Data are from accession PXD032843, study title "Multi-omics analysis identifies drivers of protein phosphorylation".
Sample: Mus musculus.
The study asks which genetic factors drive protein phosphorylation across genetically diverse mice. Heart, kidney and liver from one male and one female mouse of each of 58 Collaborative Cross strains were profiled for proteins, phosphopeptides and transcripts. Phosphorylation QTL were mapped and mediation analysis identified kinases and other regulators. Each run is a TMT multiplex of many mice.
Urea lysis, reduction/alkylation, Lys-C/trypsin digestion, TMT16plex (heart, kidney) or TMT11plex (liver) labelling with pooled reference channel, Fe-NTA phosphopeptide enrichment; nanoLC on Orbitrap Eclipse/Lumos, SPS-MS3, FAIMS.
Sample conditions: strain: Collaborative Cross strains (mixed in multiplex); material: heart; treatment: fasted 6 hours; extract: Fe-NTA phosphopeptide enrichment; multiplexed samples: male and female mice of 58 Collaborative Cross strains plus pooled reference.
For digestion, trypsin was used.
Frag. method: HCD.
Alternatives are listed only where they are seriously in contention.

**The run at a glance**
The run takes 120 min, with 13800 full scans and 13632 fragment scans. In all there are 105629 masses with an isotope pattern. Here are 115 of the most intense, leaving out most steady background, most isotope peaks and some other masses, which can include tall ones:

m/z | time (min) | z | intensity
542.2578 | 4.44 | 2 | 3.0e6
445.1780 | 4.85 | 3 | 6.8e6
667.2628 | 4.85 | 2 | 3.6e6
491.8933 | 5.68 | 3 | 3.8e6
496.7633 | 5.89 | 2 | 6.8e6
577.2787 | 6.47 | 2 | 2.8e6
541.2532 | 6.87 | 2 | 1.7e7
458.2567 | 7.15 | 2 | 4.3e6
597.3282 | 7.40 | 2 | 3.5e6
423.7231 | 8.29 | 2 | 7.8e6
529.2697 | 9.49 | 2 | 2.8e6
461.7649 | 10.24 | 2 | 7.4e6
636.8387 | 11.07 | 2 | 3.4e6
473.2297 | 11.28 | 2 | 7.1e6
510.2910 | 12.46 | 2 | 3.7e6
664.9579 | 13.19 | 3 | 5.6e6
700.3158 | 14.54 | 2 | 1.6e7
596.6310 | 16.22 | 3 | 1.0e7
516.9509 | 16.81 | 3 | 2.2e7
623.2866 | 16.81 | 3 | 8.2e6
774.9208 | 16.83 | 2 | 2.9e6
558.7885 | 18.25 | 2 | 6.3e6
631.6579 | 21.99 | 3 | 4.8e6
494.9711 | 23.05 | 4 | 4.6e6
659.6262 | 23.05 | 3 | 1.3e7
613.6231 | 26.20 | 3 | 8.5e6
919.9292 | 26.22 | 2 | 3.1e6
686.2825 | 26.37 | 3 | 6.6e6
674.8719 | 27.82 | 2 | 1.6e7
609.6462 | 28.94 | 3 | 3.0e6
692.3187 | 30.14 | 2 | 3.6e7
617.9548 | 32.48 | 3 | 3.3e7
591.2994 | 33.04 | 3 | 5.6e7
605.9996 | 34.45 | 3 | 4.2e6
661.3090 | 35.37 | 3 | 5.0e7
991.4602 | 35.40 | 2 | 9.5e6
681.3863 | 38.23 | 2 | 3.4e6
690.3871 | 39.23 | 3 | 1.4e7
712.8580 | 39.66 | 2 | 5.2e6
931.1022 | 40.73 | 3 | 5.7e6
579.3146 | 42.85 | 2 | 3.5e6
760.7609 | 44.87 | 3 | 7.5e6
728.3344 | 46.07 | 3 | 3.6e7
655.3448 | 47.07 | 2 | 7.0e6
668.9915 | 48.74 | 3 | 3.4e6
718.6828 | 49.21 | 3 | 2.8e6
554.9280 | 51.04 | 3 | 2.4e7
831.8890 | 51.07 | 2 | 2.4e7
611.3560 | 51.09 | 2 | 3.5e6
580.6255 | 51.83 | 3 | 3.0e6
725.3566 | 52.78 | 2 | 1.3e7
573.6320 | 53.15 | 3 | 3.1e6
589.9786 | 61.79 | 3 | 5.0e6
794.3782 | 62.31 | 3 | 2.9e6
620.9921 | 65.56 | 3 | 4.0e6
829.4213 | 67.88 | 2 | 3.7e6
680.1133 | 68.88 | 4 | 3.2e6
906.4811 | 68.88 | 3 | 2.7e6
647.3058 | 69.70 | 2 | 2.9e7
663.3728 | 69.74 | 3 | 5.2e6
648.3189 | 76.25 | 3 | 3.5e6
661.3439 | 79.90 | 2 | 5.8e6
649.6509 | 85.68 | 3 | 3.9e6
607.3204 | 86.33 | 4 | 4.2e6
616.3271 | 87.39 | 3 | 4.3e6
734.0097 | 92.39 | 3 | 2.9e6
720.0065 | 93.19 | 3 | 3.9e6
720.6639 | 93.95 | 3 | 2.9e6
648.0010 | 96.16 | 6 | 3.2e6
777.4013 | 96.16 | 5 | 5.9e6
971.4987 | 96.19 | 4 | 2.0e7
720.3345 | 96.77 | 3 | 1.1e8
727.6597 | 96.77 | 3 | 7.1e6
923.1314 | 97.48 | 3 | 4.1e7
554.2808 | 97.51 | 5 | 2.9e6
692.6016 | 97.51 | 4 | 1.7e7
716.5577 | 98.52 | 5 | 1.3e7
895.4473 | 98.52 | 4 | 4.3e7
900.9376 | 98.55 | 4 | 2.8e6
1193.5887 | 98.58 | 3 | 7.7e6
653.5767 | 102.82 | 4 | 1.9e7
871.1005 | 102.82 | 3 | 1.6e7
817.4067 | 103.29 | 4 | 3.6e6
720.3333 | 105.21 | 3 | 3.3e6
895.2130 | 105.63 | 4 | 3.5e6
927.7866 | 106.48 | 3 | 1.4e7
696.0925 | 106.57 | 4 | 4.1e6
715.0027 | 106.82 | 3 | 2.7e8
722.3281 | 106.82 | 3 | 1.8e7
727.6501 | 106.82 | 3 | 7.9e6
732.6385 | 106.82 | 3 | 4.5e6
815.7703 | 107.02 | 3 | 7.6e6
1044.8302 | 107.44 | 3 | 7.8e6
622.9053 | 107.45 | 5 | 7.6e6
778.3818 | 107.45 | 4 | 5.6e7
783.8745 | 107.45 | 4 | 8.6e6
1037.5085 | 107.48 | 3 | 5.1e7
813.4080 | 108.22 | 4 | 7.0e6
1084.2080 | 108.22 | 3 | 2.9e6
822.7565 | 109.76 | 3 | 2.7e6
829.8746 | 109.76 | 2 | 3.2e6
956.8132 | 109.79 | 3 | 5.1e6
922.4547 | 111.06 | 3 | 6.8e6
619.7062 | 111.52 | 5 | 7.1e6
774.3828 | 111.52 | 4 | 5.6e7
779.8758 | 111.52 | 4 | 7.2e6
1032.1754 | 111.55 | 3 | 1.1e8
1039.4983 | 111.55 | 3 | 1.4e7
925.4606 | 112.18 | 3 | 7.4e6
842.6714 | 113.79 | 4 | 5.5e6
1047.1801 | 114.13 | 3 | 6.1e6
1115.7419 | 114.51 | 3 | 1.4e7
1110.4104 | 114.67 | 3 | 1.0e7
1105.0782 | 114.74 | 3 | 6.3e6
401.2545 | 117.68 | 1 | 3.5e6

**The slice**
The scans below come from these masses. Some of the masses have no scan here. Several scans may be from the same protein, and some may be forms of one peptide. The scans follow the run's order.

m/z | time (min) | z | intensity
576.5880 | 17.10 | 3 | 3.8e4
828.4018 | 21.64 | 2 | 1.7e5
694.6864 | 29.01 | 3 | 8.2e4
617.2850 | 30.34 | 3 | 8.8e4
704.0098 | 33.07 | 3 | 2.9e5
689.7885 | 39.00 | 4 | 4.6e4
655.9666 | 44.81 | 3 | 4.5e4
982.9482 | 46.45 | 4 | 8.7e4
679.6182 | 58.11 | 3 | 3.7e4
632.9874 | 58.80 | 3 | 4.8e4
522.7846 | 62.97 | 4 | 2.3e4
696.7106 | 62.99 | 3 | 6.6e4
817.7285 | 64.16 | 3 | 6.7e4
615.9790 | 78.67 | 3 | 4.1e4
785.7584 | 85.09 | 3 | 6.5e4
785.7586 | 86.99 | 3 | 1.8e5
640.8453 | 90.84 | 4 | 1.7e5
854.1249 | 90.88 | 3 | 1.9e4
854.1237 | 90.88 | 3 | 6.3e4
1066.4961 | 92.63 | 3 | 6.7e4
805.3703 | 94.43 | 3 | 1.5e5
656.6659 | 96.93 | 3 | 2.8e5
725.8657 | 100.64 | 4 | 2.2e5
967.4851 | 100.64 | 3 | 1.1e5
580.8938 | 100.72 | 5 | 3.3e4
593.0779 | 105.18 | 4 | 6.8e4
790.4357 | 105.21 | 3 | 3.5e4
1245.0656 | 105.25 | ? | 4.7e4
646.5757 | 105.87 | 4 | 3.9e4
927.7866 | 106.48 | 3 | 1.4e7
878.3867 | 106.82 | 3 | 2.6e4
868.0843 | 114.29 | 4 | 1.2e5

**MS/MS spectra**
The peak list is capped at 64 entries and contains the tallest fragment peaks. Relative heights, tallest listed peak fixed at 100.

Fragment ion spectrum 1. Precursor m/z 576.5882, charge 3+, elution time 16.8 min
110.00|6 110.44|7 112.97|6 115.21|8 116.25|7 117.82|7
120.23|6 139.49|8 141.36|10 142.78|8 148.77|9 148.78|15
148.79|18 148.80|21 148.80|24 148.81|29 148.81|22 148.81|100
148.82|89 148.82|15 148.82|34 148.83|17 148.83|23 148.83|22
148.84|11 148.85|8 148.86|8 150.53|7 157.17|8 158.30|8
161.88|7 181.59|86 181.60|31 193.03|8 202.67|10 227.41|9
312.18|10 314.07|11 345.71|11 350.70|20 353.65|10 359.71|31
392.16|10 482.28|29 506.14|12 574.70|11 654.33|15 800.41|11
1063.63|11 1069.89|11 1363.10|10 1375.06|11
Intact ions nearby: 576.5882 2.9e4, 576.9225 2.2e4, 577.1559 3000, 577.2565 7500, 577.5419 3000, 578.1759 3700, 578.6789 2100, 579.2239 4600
Candidate: [TMTpro]-S[Phospho]DGSLDDGDGIHR (confidence 70%) / [TMTpro]-SDGS[Phospho]LDDGDGIHR (confidence 20%)
From: Serine incorporator 1 (Serinc1, Q9QZI8)
Peak labels (first sequence): 312.18 = y2, 482.28 = y4, 654.33 = y6

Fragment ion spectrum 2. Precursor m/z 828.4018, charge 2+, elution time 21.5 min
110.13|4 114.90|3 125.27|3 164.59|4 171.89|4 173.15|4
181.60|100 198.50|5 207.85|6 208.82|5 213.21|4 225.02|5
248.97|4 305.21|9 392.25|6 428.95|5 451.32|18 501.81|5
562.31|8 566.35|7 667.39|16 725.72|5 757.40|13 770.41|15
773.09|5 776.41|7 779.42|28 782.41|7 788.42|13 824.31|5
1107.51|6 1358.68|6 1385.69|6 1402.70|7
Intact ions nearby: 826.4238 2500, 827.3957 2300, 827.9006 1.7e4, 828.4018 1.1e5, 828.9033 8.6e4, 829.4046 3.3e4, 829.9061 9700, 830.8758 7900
Candidate: [TMTpro]-STS[Phospho]VDDTDK[TMTpro] (confidence 70%) / [TMTpro]-ST[Phospho]SVDDTDK[TMTpro] (confidence 25%)
From: Cordon-bleu protein-like 1 (Cobll1, Q3UMF0)
Peak labels (first sequence): 451.32 = y1, 566.35 = y2, 667.39 = y3, 782.41 = y4, 392.25 = b1, 562.31 = b3-H3PO4, 776.41 = b5-H3PO4, 1107.51 = b8-H3PO4, 779.42 = p-H3PO4++, 305.21 = whole tag

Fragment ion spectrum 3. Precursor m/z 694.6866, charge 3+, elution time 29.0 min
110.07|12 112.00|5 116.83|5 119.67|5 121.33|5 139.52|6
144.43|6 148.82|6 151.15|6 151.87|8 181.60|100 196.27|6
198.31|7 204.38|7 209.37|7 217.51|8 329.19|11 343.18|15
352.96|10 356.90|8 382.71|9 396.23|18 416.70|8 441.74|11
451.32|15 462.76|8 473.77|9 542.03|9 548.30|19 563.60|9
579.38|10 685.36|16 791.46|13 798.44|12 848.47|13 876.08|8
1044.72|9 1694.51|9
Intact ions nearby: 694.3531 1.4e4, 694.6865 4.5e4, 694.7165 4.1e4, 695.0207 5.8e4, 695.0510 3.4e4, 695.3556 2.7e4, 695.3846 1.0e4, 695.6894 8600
Candidate: [TMTpro]-ENHLTAS[Phospho]PGPDQK[TMTpro] (confidence 85%) / [TMTpro]-ENHLT[Phospho]ASPGPDQK[TMTpro] (confidence 15%)
From: Cordon-bleu protein-like 1 (Cobll1, Q3UMF0)
Peak labels (first sequence): 451.32 = y1, 579.38 = y2, 791.46 = y4, 396.23 = y4++, 848.47 = y5, 548.30 = b2, 685.36 = b3, 343.18 = b3++, 798.44 = b4, 110.07 = imm H

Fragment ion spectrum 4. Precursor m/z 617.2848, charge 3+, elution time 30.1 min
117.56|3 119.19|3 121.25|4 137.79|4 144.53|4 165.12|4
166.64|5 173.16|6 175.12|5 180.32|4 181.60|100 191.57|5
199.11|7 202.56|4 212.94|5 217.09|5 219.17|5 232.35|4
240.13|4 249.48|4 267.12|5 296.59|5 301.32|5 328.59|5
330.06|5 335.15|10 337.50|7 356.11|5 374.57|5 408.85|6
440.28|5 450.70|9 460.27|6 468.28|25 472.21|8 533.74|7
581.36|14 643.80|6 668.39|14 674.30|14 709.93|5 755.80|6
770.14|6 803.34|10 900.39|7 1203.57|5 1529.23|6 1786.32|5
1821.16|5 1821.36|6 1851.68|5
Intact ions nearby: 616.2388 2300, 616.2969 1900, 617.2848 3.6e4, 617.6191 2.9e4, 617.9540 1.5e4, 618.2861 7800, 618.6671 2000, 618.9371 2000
Candidate: [TMTpro]-YLSTT[Phospho]PETTHC[Carbamidomethyl]R (confidence 80%) / [TMTpro]-YLST[Phospho]TPETTHC[Carbamidomethyl]R (confidence 15%)
From: Zinc finger and BTB domain-containing protein 20 (Zbtb20, Q8K0L9)
Peak labels (first sequence): 175.12 = y1, 335.15 = y2, 472.21 = y3, 674.30 = y5, 803.34 = y6, 900.39 = y7, 450.70 = y7++, 468.28 = b1, 581.36 = b2, 668.39 = b3, 440.28 = a1

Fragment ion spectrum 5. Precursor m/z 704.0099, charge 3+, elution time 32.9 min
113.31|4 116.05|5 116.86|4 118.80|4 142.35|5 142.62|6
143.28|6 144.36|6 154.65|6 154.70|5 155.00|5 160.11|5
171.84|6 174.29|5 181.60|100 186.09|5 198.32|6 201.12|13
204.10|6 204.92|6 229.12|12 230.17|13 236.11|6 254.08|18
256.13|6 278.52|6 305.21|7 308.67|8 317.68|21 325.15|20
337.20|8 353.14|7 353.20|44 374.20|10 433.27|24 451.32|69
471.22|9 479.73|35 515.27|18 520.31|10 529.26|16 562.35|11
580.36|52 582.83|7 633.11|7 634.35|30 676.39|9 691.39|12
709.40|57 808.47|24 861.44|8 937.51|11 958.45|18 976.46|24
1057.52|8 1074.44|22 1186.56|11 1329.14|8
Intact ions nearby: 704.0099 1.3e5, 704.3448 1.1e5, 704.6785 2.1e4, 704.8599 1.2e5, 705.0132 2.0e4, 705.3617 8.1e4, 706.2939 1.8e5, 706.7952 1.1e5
Candidate: [TMTpro]-QSNAS[Phospho]SDVEVEEK[TMTpro] (confidence 65%) / [TMTpro]-QSNASS[Phospho]DVEVEEK[TMTpro] (confidence 30%)
From: PC4 and SFRS1-interacting protein (Psip1, Q99JF8)
Peak labels (first sequence): 451.32 = y1, 580.36 = y2, 709.40 = y3, 808.47 = y4, 937.51 = y5, 433.27 = b1, 520.31 = b2, 634.35 = b3, 1074.44 = b7, 562.35 = y2-H2O, 691.39 = y3-H2O, 861.44 = b6-H3PO4, 976.46 = b7-H3PO4, 305.21 = whole tag

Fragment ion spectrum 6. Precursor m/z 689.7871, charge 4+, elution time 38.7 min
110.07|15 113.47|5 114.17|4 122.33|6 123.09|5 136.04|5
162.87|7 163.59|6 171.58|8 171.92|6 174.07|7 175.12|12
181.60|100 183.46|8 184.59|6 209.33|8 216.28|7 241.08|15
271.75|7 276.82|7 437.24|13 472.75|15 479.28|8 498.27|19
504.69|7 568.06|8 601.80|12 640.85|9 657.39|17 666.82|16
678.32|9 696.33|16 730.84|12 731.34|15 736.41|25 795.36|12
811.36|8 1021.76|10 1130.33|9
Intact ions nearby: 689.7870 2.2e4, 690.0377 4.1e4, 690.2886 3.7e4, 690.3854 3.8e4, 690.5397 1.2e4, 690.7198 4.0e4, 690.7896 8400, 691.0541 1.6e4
Candidate: [TMTpro]-FFHHAEEEEEEEDES[Phospho]PPER (confidence 99%)
From: Inositol hexakisphosphate and diphosphoinositol-pentakisphosphate kinase (Ppip5k2, E9Q9J4)
Peak labels: 175.12 = y1, 498.27 = y4, 736.41 = b3, 437.24 = b4++, 472.75 = b5++, 601.80 = b7++, 730.84 = b9++, 795.36 = b10++, 696.33 = y6-H3PO4, 811.36 = y7-H3PO4, 110.07 = imm H, 731.34 = b9++ M+1

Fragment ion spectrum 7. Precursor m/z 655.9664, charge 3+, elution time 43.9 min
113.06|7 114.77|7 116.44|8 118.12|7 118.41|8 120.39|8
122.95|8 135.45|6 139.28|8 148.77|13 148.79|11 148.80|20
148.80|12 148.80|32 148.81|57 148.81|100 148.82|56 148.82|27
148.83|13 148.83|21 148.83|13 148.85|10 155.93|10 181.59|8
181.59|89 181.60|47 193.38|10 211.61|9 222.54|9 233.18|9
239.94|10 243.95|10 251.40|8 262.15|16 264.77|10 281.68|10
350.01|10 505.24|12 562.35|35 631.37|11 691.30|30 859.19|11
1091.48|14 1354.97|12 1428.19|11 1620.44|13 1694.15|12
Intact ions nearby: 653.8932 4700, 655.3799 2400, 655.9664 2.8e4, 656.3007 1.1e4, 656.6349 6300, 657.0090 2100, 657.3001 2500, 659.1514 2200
Candidate: [TMTpro]-SGLSQS[Phospho]MSIDAQDSR (confidence 45%) / [TMTpro]-SGLSQSMS[Phospho]IDAQDSR (confidence 40%) / [TMTpro]-SGLS[Phospho]QSMSIDAQDSR (confidence 5%)
From: Cordon-bleu protein-like 1 (Cobll1, Q3UMF0)
Peak labels (first sequence): 262.15 = y2, 505.24 = y4, 691.30 = y6, 562.35 = b3, 1091.48 = y10-H3PO4, 631.37 = b4-H2O

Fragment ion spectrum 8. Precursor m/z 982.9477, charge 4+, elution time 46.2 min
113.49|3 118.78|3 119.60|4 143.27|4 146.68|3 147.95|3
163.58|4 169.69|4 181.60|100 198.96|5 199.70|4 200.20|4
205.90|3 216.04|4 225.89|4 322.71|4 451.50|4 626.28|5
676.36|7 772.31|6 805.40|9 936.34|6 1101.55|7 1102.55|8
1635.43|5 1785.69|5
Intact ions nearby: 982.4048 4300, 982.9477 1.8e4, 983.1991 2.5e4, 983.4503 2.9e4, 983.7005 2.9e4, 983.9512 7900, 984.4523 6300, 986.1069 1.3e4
Candidate: [TMTpro]-DGQAEPAQPEQAAEAPAESSAQPNQLEPGASS[Phospho]PER (confidence 40%) / [TMTpro]-DGQAEPAQPEQAAEAPAESSAQPNQLEPGAS[Phospho]SPER (confidence 10%)
From: Zinc finger and BTB domain-containing protein 20 (Zbtb20, Q8K0L9), if the peptide is right
Peak labels (first sequence): 676.36 = b4, 805.40 = b5, 1101.55 = b8, 1102.55 = b8 M+1

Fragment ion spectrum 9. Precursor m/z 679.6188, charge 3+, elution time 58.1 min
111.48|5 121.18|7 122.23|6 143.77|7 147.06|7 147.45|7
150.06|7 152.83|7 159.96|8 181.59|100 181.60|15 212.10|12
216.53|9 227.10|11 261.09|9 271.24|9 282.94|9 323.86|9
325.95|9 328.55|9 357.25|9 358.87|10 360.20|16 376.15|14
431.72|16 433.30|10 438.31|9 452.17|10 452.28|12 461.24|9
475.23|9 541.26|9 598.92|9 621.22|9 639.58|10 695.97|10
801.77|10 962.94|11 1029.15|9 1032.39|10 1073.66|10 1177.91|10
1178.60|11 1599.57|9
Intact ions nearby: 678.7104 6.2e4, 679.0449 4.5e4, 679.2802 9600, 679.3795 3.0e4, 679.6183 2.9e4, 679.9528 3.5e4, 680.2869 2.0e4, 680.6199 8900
Candidate: [TMTpro]-FES[Phospho]PDSQASAEQPEM (confidence 55%)
From: Vacuolar protein sorting-associated protein 26A (Vps26a, P40336), if the peptide is right
Peak labels: 150.06 = y1, 376.15 = y3, 452.28 = b1, 261.09 = y2-H2O

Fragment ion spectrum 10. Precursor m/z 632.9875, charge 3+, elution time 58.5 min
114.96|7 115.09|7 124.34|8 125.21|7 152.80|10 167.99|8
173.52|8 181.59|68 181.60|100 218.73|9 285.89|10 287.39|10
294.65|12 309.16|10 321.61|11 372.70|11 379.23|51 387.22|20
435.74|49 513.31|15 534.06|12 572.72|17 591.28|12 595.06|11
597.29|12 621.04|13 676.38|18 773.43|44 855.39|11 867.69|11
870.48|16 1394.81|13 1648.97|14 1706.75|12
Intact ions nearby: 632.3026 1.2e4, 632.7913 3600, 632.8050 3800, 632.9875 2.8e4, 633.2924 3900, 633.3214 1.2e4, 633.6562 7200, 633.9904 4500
Candidate: [TMTpro]-AGSVS[Phospho]PGSPPYLQPR (confidence 70%) / [TMTpro]-AGSVSPGS[Phospho]PPYLQPR (confidence 10%) / [TMTpro]-AGS[Phospho]VSPGSPPYLQPR (confidence 5%)
From: Tensin-2 (Tns2, Q8CGB6)
Peak labels (first sequence): 513.31 = y4, 676.38 = y5, 773.43 = y6, 387.22 = y6++, 870.48 = y7, 435.74 = y7++

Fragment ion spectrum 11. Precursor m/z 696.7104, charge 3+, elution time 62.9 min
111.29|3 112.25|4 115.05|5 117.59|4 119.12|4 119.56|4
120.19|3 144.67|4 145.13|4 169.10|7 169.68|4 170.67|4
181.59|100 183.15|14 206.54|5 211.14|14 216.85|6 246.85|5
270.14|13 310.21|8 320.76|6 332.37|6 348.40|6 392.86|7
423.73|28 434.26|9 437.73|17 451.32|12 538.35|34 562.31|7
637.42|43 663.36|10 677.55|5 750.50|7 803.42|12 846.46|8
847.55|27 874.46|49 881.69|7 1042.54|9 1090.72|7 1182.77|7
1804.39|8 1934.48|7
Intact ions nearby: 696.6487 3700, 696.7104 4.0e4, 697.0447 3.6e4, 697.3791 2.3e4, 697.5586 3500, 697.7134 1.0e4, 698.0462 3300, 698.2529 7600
Candidate: [TMTpro]-EQTAS[Phospho]APATPLVSK[TMTpro] (confidence 95%)
From: Cordon-bleu protein-like 1 (Cobll1, Q3UMF0)
Peak labels: 451.32 = y1, 538.35 = y2, 637.42 = y3, 750.50 = y4, 847.55 = y5, 434.26 = b1, 562.31 = b2, 663.36 = b3, 310.21 = y3-H2O++, 803.42 = b5-H3PO4, 874.46 = b6-H3PO4, 1042.54 = b8-H3PO4, 169.10 = AP internal, 183.15 = PL-CO internal, 211.14 = PL internal, 270.14 = PAT internal

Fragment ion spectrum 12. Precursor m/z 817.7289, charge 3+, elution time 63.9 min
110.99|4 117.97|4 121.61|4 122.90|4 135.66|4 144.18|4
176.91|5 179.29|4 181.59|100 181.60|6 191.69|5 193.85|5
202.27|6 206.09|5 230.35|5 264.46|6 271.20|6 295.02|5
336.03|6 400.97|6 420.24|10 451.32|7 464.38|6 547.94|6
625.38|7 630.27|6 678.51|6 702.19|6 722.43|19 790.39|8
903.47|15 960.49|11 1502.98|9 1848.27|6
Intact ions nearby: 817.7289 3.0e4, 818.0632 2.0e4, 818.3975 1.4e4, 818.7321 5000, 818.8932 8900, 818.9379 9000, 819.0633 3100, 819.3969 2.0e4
Candidate: [TMTpro]-DPDSALGISDGETS[Phospho]PSSK[TMTpro] (confidence 60%) / [TMTpro]-DPDSALGIS[Phospho]DGETSPSSK[TMTpro] (confidence 15%) / [TMTpro]-DPDSALGISDGET[Phospho]SPSSK[TMTpro] (confidence 10%)
From: Cordon-bleu protein-like 1 (Cobll1, Q3UMF0)
Peak labels (first sequence): 451.32 = y1, 625.38 = y3, 722.43 = y4, 420.24 = b1, 790.39 = b5, 903.47 = b6, 960.49 = b7

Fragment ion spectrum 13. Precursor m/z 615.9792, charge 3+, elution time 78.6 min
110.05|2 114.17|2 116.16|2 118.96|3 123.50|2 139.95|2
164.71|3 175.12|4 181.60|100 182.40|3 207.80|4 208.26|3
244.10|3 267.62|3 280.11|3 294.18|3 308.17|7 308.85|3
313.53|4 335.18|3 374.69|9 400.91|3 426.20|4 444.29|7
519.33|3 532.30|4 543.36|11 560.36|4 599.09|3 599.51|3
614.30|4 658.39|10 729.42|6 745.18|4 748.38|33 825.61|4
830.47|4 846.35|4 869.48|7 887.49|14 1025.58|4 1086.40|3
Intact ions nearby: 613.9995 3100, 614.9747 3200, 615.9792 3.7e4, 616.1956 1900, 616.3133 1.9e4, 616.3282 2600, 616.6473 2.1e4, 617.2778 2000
Candidate: [TMTpro]-SAS[Phospho]TDLGTADVVLGR (confidence 60%) / [TMTpro]-S[Phospho]ASTDLGTADVVLGR (confidence 25%) / [TMTpro]-SAST[Phospho]DLGTADVVLGR (confidence 15%)
From: R3H domain-containing protein 2 (R3hdm2, Q80TM6)
Peak labels (first sequence): 175.12 = y1, 444.29 = y4, 543.36 = y5, 658.39 = y6, 729.42 = y7, 830.47 = y8, 887.49 = y9, 846.35 = b5, 869.48 = y9-H2O, 532.30 = b3-H3PO4, 748.38 = b5-H3PO4

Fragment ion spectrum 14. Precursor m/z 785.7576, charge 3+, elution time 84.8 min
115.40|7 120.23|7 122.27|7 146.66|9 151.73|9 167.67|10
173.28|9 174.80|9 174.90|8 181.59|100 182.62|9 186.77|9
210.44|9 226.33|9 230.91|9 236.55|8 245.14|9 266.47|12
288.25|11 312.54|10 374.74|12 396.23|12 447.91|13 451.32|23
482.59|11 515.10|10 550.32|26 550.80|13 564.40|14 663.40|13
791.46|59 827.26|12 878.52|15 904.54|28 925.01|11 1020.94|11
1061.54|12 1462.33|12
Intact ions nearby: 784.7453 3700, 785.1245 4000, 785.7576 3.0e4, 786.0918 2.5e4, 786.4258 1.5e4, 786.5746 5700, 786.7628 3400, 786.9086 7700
Candidate: [TMTpro]-TGSLQLSSTSIGTSS[Phospho]LK[TMTpro] (confidence 40%) / [TMTpro]-TGSLQLSSTSIGTS[Phospho]SLK[TMTpro] (confidence 25%) / [TMTpro]-TGSLQLSSTSIGT[Phospho]SSLK[TMTpro] (confidence 15%)
From: Cordon-bleu protein-like 1 (Cobll1, Q3UMF0), if the peptide is right
Peak labels (first sequence): 451.32 = y1, 564.40 = y2, 550.32 = b3, 663.40 = b4, 791.46 = b5, 904.54 = b6, 878.52 = y6-H3PO4

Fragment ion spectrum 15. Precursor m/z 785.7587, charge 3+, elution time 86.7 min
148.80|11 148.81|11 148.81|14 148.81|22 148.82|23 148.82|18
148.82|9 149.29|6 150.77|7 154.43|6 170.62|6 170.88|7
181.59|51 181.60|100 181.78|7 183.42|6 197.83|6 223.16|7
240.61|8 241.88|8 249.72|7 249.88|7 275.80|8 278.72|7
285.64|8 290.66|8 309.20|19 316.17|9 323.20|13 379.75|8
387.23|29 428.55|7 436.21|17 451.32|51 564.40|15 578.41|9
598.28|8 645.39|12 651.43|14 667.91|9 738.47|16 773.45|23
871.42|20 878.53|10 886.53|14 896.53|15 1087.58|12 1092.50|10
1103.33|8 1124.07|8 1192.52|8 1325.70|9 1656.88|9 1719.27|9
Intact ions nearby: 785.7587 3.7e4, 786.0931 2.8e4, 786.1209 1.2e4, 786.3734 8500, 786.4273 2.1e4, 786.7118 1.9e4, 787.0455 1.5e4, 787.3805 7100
Candidate: [TMTpro]-TGS[Phospho]LQLSSTSIGTSSLK[TMTpro] (confidence 70%) / [TMTpro]-T[Phospho]GSLQLSSTSIGTSSLK[TMTpro] (confidence 30%)
From: Cordon-bleu protein-like 1 (Cobll1, Q3UMF0)
Peak labels (first sequence): 451.32 = y1, 564.40 = y2, 651.43 = y3, 738.47 = y4, 896.53 = y6, 871.42 = b5, 878.53 = y6-H2O, 645.39 = b4-H3PO4, 773.45 = b5-H3PO4, 886.53 = b6-H3PO4

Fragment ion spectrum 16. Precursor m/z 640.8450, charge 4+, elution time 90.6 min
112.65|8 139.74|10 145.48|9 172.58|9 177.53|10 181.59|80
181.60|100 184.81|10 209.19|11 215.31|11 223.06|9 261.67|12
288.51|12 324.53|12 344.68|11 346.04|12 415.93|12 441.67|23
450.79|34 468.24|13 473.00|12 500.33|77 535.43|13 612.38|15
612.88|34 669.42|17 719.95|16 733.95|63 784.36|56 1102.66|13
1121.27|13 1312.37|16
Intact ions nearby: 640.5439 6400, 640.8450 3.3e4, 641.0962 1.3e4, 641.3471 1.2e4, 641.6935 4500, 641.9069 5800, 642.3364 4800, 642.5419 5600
Candidate: [TMTpro]-YK[TMTpro]VPQLEIVPNS[Phospho]AEER (confidence 90%)
From: Alpha-S1-casein (CSN1S1, P02662, Bos taurus), a common contaminant
Peak labels: 441.67 = y7++, 450.79 = b2++, 500.33 = b3++, 612.88 = b5++, 669.42 = b6++, 733.95 = b7++, 784.36 = y7-H3PO4, 468.24 = PQLE internal

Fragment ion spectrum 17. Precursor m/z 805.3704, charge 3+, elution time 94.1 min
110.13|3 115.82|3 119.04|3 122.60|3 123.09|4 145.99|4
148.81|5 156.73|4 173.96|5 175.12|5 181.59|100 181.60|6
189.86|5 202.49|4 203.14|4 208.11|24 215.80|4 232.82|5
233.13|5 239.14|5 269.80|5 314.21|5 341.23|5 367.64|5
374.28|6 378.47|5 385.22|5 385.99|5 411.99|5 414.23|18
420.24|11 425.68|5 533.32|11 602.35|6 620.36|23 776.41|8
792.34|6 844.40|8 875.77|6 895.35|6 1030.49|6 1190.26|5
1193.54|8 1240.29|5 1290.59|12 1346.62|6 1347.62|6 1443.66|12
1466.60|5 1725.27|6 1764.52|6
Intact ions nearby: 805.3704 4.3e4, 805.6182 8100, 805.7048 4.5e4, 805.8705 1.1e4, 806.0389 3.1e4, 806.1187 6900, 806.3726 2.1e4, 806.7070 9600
Candidate: [TMTpro]-DLSSS[Phospho]PPGPYGQEMYVFR (confidence 65%) / [TMTpro]-DLSS[Phospho]SPPGPYGQEMYVFR (confidence 25%)
From: 5'-AMP-activated protein kinase subunit beta-2 (Prkab2, Q6PAM0)
Peak labels (first sequence): 175.12 = y1, 844.40 = y6, 1346.62 = y11, 1443.66 = y12, 420.24 = b1, 533.32 = b2, 620.36 = b3, 602.35 = b3-H2O, 776.41 = b5-H3PO4, 1347.62 = y11 M+1

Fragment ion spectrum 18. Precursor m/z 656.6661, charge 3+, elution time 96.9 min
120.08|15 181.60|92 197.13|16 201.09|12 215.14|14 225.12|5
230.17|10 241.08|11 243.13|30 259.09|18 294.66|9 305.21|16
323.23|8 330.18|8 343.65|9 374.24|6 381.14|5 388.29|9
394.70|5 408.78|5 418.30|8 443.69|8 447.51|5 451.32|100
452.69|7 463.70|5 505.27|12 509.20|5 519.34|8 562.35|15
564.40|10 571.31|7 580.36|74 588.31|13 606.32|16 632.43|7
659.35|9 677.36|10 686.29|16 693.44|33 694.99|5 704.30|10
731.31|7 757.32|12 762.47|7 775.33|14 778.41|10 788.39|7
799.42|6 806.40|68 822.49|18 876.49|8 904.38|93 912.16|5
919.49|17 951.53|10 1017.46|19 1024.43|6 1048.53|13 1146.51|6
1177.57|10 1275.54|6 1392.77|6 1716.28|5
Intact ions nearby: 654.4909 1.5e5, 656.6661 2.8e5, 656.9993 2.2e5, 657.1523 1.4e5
Candidate: [TMTpro]-S[Phospho]MTAELEELEK[TMTpro] (confidence 99%)
From: a variant or close relative of SH3 and multiple ankyrin repeat domains protein 3 (Shank3, Q4ACU6)
Peak labels: 451.32 = y1, 580.36 = y2, 693.44 = y3, 822.49 = y4, 951.53 = y5, 704.30 = b3, 775.33 = b4, 904.38 = b5, 1017.46 = b6, 1146.51 = b7, 1275.54 = b8, 562.35 = y2-H2O, 505.27 = b2-H3PO4, 606.32 = b3-H3PO4, 686.29 = b3-H2O, 677.36 = b4-H3PO4, 757.32 = b4-H2O, 806.40 = b5-H3PO4, 919.49 = b6-H3PO4, 1048.53 = b7-H3PO4, 1177.57 = b8-H3PO4, 201.09 = AE internal, 215.14 = EL-CO internal, 225.12 = EL-H2O internal, 241.08 = EE-H2O internal, 243.13 = EL internal, 259.09 = EE internal, 305.21 = whole tag

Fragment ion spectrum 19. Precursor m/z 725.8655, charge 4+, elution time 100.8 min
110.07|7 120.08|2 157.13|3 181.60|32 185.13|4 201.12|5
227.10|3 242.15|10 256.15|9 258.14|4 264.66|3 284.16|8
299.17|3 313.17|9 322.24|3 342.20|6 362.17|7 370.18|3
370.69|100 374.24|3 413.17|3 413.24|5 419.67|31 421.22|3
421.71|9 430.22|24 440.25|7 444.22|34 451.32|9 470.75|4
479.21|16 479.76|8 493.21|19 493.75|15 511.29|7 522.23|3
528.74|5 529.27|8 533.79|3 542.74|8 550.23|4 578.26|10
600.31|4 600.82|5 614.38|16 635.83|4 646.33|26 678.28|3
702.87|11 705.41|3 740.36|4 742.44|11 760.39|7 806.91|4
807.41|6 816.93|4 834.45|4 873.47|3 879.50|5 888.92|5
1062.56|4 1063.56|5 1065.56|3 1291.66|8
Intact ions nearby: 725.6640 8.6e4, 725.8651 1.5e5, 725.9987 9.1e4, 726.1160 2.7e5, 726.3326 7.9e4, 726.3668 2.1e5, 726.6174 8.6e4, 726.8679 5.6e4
Candidate: [TMTpro]-S[Phospho]HNDFVAILDLPEGEHQYK[TMTpro] (confidence 99%)
From: 5'-AMP-activated protein kinase subunit beta-2 (Prkab2, Q6PAM0)
Peak labels: 451.32 = y1, 614.38 = y2, 742.44 = y3, 879.50 = y4, 440.25 = y4++, 1065.56 = y6, 1291.66 = y8, 646.33 = y8++, 702.87 = y9++, 760.39 = y10++, 816.93 = y11++, 873.47 = y12++, 419.67 = b4++, 493.21 = b5++, 542.74 = b6++, 578.26 = b7++, 511.29 = b2-H3PO4, 256.15 = b2-H3PO4++, 313.17 = b3-H3PO4++, 740.36 = b4-H3PO4, 370.69 = b4-H3PO4++, 493.75 = b6-H3PO4++, 529.27 = b7-H3PO4++, 444.22 = a1, 157.13 = AI-CO internal, 185.13 = AI internal, 227.10 = PE internal, 342.20 = ILD internal, 362.17 = DFV internal, 413.17 = PEGE internal, 413.24 = AILD internal, 550.23 = PEGEH internal, 678.28 = PEGEHQ internal, 110.07 = imm H, 120.08 = imm F

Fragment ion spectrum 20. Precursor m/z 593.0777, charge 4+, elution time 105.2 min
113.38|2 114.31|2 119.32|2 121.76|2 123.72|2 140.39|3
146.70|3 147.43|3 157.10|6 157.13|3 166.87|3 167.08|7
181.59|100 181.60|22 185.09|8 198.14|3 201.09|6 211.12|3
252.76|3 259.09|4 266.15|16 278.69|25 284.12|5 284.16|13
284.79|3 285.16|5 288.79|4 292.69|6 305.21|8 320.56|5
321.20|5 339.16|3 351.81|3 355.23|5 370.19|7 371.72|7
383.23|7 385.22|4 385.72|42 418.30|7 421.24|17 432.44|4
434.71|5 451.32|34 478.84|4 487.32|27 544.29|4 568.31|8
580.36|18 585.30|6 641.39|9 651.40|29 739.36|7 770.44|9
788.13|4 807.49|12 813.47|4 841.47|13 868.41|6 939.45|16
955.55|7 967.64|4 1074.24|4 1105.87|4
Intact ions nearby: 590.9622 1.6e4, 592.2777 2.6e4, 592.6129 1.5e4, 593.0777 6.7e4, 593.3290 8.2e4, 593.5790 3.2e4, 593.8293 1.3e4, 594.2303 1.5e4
Candidate: [TMTpro]-LS[Phospho]PGEALPSVVQGVAEK[TMTpro] (confidence 99%)
From: Tensin-2 (Tns2, Q8CGB6)
Peak labels: 451.32 = y1, 580.36 = y2, 651.40 = y3, 807.49 = y5, 418.30 = b1, 585.30 = b2, 739.36 = b4, 868.41 = b5, 939.45 = b6, 487.32 = b2-H3PO4, 641.39 = b4-H3PO4, 770.44 = b5-H3PO4, 841.47 = b6-H3PO4, 266.15 = PSV-H2O internal, 284.12 = PGE internal, 284.16 = PSV internal, 285.16 = VQG internal, 383.23 = PSVV internal, 568.31 = PSVVQG internal, 305.21 = whole tag

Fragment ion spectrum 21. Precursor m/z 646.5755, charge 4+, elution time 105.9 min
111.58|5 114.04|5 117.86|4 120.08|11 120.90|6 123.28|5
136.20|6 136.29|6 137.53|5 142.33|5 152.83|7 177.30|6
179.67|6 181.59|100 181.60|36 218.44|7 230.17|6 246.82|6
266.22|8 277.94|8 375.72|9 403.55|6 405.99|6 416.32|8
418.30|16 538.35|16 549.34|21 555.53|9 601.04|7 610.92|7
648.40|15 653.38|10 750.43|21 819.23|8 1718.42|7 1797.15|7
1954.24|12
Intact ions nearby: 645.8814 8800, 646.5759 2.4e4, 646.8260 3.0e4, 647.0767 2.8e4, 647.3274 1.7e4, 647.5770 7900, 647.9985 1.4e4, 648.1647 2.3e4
Candidate: [TMTpro]-IMVGS[Phospho]TDDPSVFSLPDSK[TMTpro] (confidence 35%) / [TMTpro]-IMVGSTDDPS[Phospho]VFSLPDSK[TMTpro] (confidence 25%) / [TMTpro]-IMVGSTDDPSVFS[Phospho]LPDSK[TMTpro] (confidence 15%) / [TMTpro]-IMVGST[Phospho]DDPSVFSLPDSK[TMTpro] (confidence 15%)
From: 5'-AMP-activated protein kinase subunit beta-2 (Prkab2, Q6PAM0)
Peak labels (first sequence): 538.35 = y2, 653.38 = y3, 750.43 = y4, 375.72 = y4++, 418.30 = b1, 549.34 = b2, 648.40 = b3, 120.08 = imm F

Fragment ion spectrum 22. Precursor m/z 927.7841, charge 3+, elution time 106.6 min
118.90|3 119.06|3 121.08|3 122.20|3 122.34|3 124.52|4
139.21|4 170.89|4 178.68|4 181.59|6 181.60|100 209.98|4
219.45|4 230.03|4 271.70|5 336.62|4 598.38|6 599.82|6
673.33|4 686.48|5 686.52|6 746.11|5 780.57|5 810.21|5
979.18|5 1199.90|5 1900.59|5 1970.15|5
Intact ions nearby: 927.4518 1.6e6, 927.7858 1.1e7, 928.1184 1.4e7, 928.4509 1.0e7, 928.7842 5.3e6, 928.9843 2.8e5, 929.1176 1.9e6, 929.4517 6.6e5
Candidate: no confident match

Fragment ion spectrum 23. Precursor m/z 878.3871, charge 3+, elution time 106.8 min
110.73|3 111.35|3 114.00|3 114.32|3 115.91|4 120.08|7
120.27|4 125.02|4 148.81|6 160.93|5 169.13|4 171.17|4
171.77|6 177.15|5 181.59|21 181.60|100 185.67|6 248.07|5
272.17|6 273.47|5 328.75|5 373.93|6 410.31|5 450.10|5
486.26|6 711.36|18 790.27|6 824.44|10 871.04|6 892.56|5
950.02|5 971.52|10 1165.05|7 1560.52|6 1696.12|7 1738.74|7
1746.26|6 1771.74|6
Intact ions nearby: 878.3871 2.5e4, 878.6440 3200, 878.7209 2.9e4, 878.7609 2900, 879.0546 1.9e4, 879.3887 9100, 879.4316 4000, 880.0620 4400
Candidate: [TMTpro]-GFSDIFEEEITSGGFC[Carbamidomethyl]GGS[Phospho]PR (confidence 45%) / [TMTpro]-GFSDIFEEEITS[Phospho]GGFC[Carbamidomethyl]GGSPR (confidence 10%)
From: DENN domain-containing protein 1B (Dennd1b, Q3U1T9), if the peptide is right
Peak labels (first sequence): 272.17 = y2, 711.36 = b4, 824.44 = b5, 971.52 = b6, 120.08 = imm F

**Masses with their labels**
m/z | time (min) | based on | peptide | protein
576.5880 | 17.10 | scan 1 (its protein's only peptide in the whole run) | [TMTpro]-S[Phospho]DGSLDDGDGIHR (site uncertain) | Serinc1 (rests on one peptide)
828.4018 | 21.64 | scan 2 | [TMTpro]-STS[Phospho]VDDTDK[TMTpro] (site uncertain) | Cobll1
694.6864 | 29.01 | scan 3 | [TMTpro]-ENHLTAS[Phospho]PGPDQK[TMTpro] (site uncertain) | Cobll1
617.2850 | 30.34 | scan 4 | [TMTpro]-YLSTT[Phospho]PETTHC[Carbamidomethyl]R (site uncertain) | Zbtb20
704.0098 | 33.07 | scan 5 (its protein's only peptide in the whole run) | [TMTpro]-QSNAS[Phospho]SDVEVEEK[TMTpro] (site uncertain) | Psip1 (rests on one peptide)
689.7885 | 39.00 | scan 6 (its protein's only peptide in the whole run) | [TMTpro]-FFHHAEEEEEEEDES[Phospho]PPER | Ppip5k2 (rests on one peptide)
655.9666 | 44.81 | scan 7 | [TMTpro]-SGLSQS[Phospho]MSIDAQDSR (site uncertain) | Cobll1
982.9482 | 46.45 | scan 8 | [TMTpro]-DGQAEPAQPEQAAEAPAESSAQPNQLEPGASS[Phospho]PER (only a guess) | Zbtb20, if the peptide is right
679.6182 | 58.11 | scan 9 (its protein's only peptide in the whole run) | [TMTpro]-FES[Phospho]PDSQASAEQPEM (uncertain) | Vps26a, if the peptide is right (rests on one peptide)
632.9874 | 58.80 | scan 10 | [TMTpro]-AGSVS[Phospho]PGSPPYLQPR (site uncertain) | Tns2
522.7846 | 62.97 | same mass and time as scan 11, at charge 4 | [TMTpro]-EQTAS[Phospho]APATPLVSK[TMTpro] | Cobll1
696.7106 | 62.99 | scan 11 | [TMTpro]-EQTAS[Phospho]APATPLVSK[TMTpro] | Cobll1
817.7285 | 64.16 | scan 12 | [TMTpro]-DPDSALGISDGETS[Phospho]PSSK[TMTpro] (site uncertain) | Cobll1
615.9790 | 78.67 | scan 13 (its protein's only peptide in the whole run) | [TMTpro]-SAS[Phospho]TDLGTADVVLGR (site uncertain) | R3hdm2 (rests on one peptide)
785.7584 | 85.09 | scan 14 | [TMTpro]-TGSLQLSSTSIGTSS[Phospho]LK[TMTpro] (only a guess) | Cobll1, if the peptide is right
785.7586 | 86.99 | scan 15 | [TMTpro]-TGS[Phospho]LQLSSTSIGTSSLK[TMTpro] (site uncertain) | Cobll1
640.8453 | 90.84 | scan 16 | [TMTpro]-YK[TMTpro]VPQLEIVPNS[Phospho]AEER | CSN1S1 of Bos taurus, a contaminant
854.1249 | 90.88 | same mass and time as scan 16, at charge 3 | [TMTpro]-YK[TMTpro]VPQLEIVPNS[Phospho]AEER | CSN1S1 of Bos taurus, a contaminant
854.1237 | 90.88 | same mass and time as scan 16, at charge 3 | [TMTpro]-YK[TMTpro]VPQLEIVPNS[Phospho]AEER | CSN1S1 of Bos taurus, a contaminant
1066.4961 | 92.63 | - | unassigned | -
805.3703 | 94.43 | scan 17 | [TMTpro]-DLSSS[Phospho]PPGPYGQEMYVFR (site uncertain) | Prkab2
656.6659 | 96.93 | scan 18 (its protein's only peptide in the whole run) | [TMTpro]-S[Phospho]MTAELEELEK[TMTpro] | a variant or close relative of Shank3 (rests on one peptide)
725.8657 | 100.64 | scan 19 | [TMTpro]-S[Phospho]HNDFVAILDLPEGEHQYK[TMTpro] | Prkab2
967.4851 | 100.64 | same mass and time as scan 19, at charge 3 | [TMTpro]-S[Phospho]HNDFVAILDLPEGEHQYK[TMTpro] | Prkab2
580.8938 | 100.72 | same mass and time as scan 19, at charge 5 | [TMTpro]-S[Phospho]HNDFVAILDLPEGEHQYK[TMTpro] | Prkab2
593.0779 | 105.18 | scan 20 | [TMTpro]-LS[Phospho]PGEALPSVVQGVAEK[TMTpro] | Tns2
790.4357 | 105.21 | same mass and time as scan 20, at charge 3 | [TMTpro]-LS[Phospho]PGEALPSVVQGVAEK[TMTpro] | Tns2
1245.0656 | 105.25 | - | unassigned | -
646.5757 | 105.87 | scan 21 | [TMTpro]-IMVGS[Phospho]TDDPSVFSLPDSK[TMTpro] (site uncertain) | Prkab2
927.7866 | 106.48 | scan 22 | unassigned | -
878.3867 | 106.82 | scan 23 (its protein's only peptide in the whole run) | [TMTpro]-GFSDIFEEEITSGGFC[Carbamidomethyl]GGS[Phospho]PR (only a guess) | Dennd1b, if the peptide is right (rests on one peptide)
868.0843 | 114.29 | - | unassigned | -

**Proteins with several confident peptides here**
- Scans 2, 3, 7, 11, 12 and 15: 6 peptides of Cordon-bleu protein-like 1 (Cobll1, Q3UMF0). These scans cover residues 296-309, 364-372, 382-398, 538-555, 660-672 and 1259-1273 of its 1273 residues. Scan 14 may belong here too.
- Scans 10 and 20: 2 peptides of Tensin-2 (Tns2, Q8CGB6). These scans cover residues 828-842 and 940-956 of its 1400 residues.
- Scans 17, 19 and 21: 3 peptides of 5'-AMP-activated protein kinase subunit beta-2 (Prkab2, Q6PAM0). These scans cover residues 34-51, 107-125 and 179-196 of its 271 residues.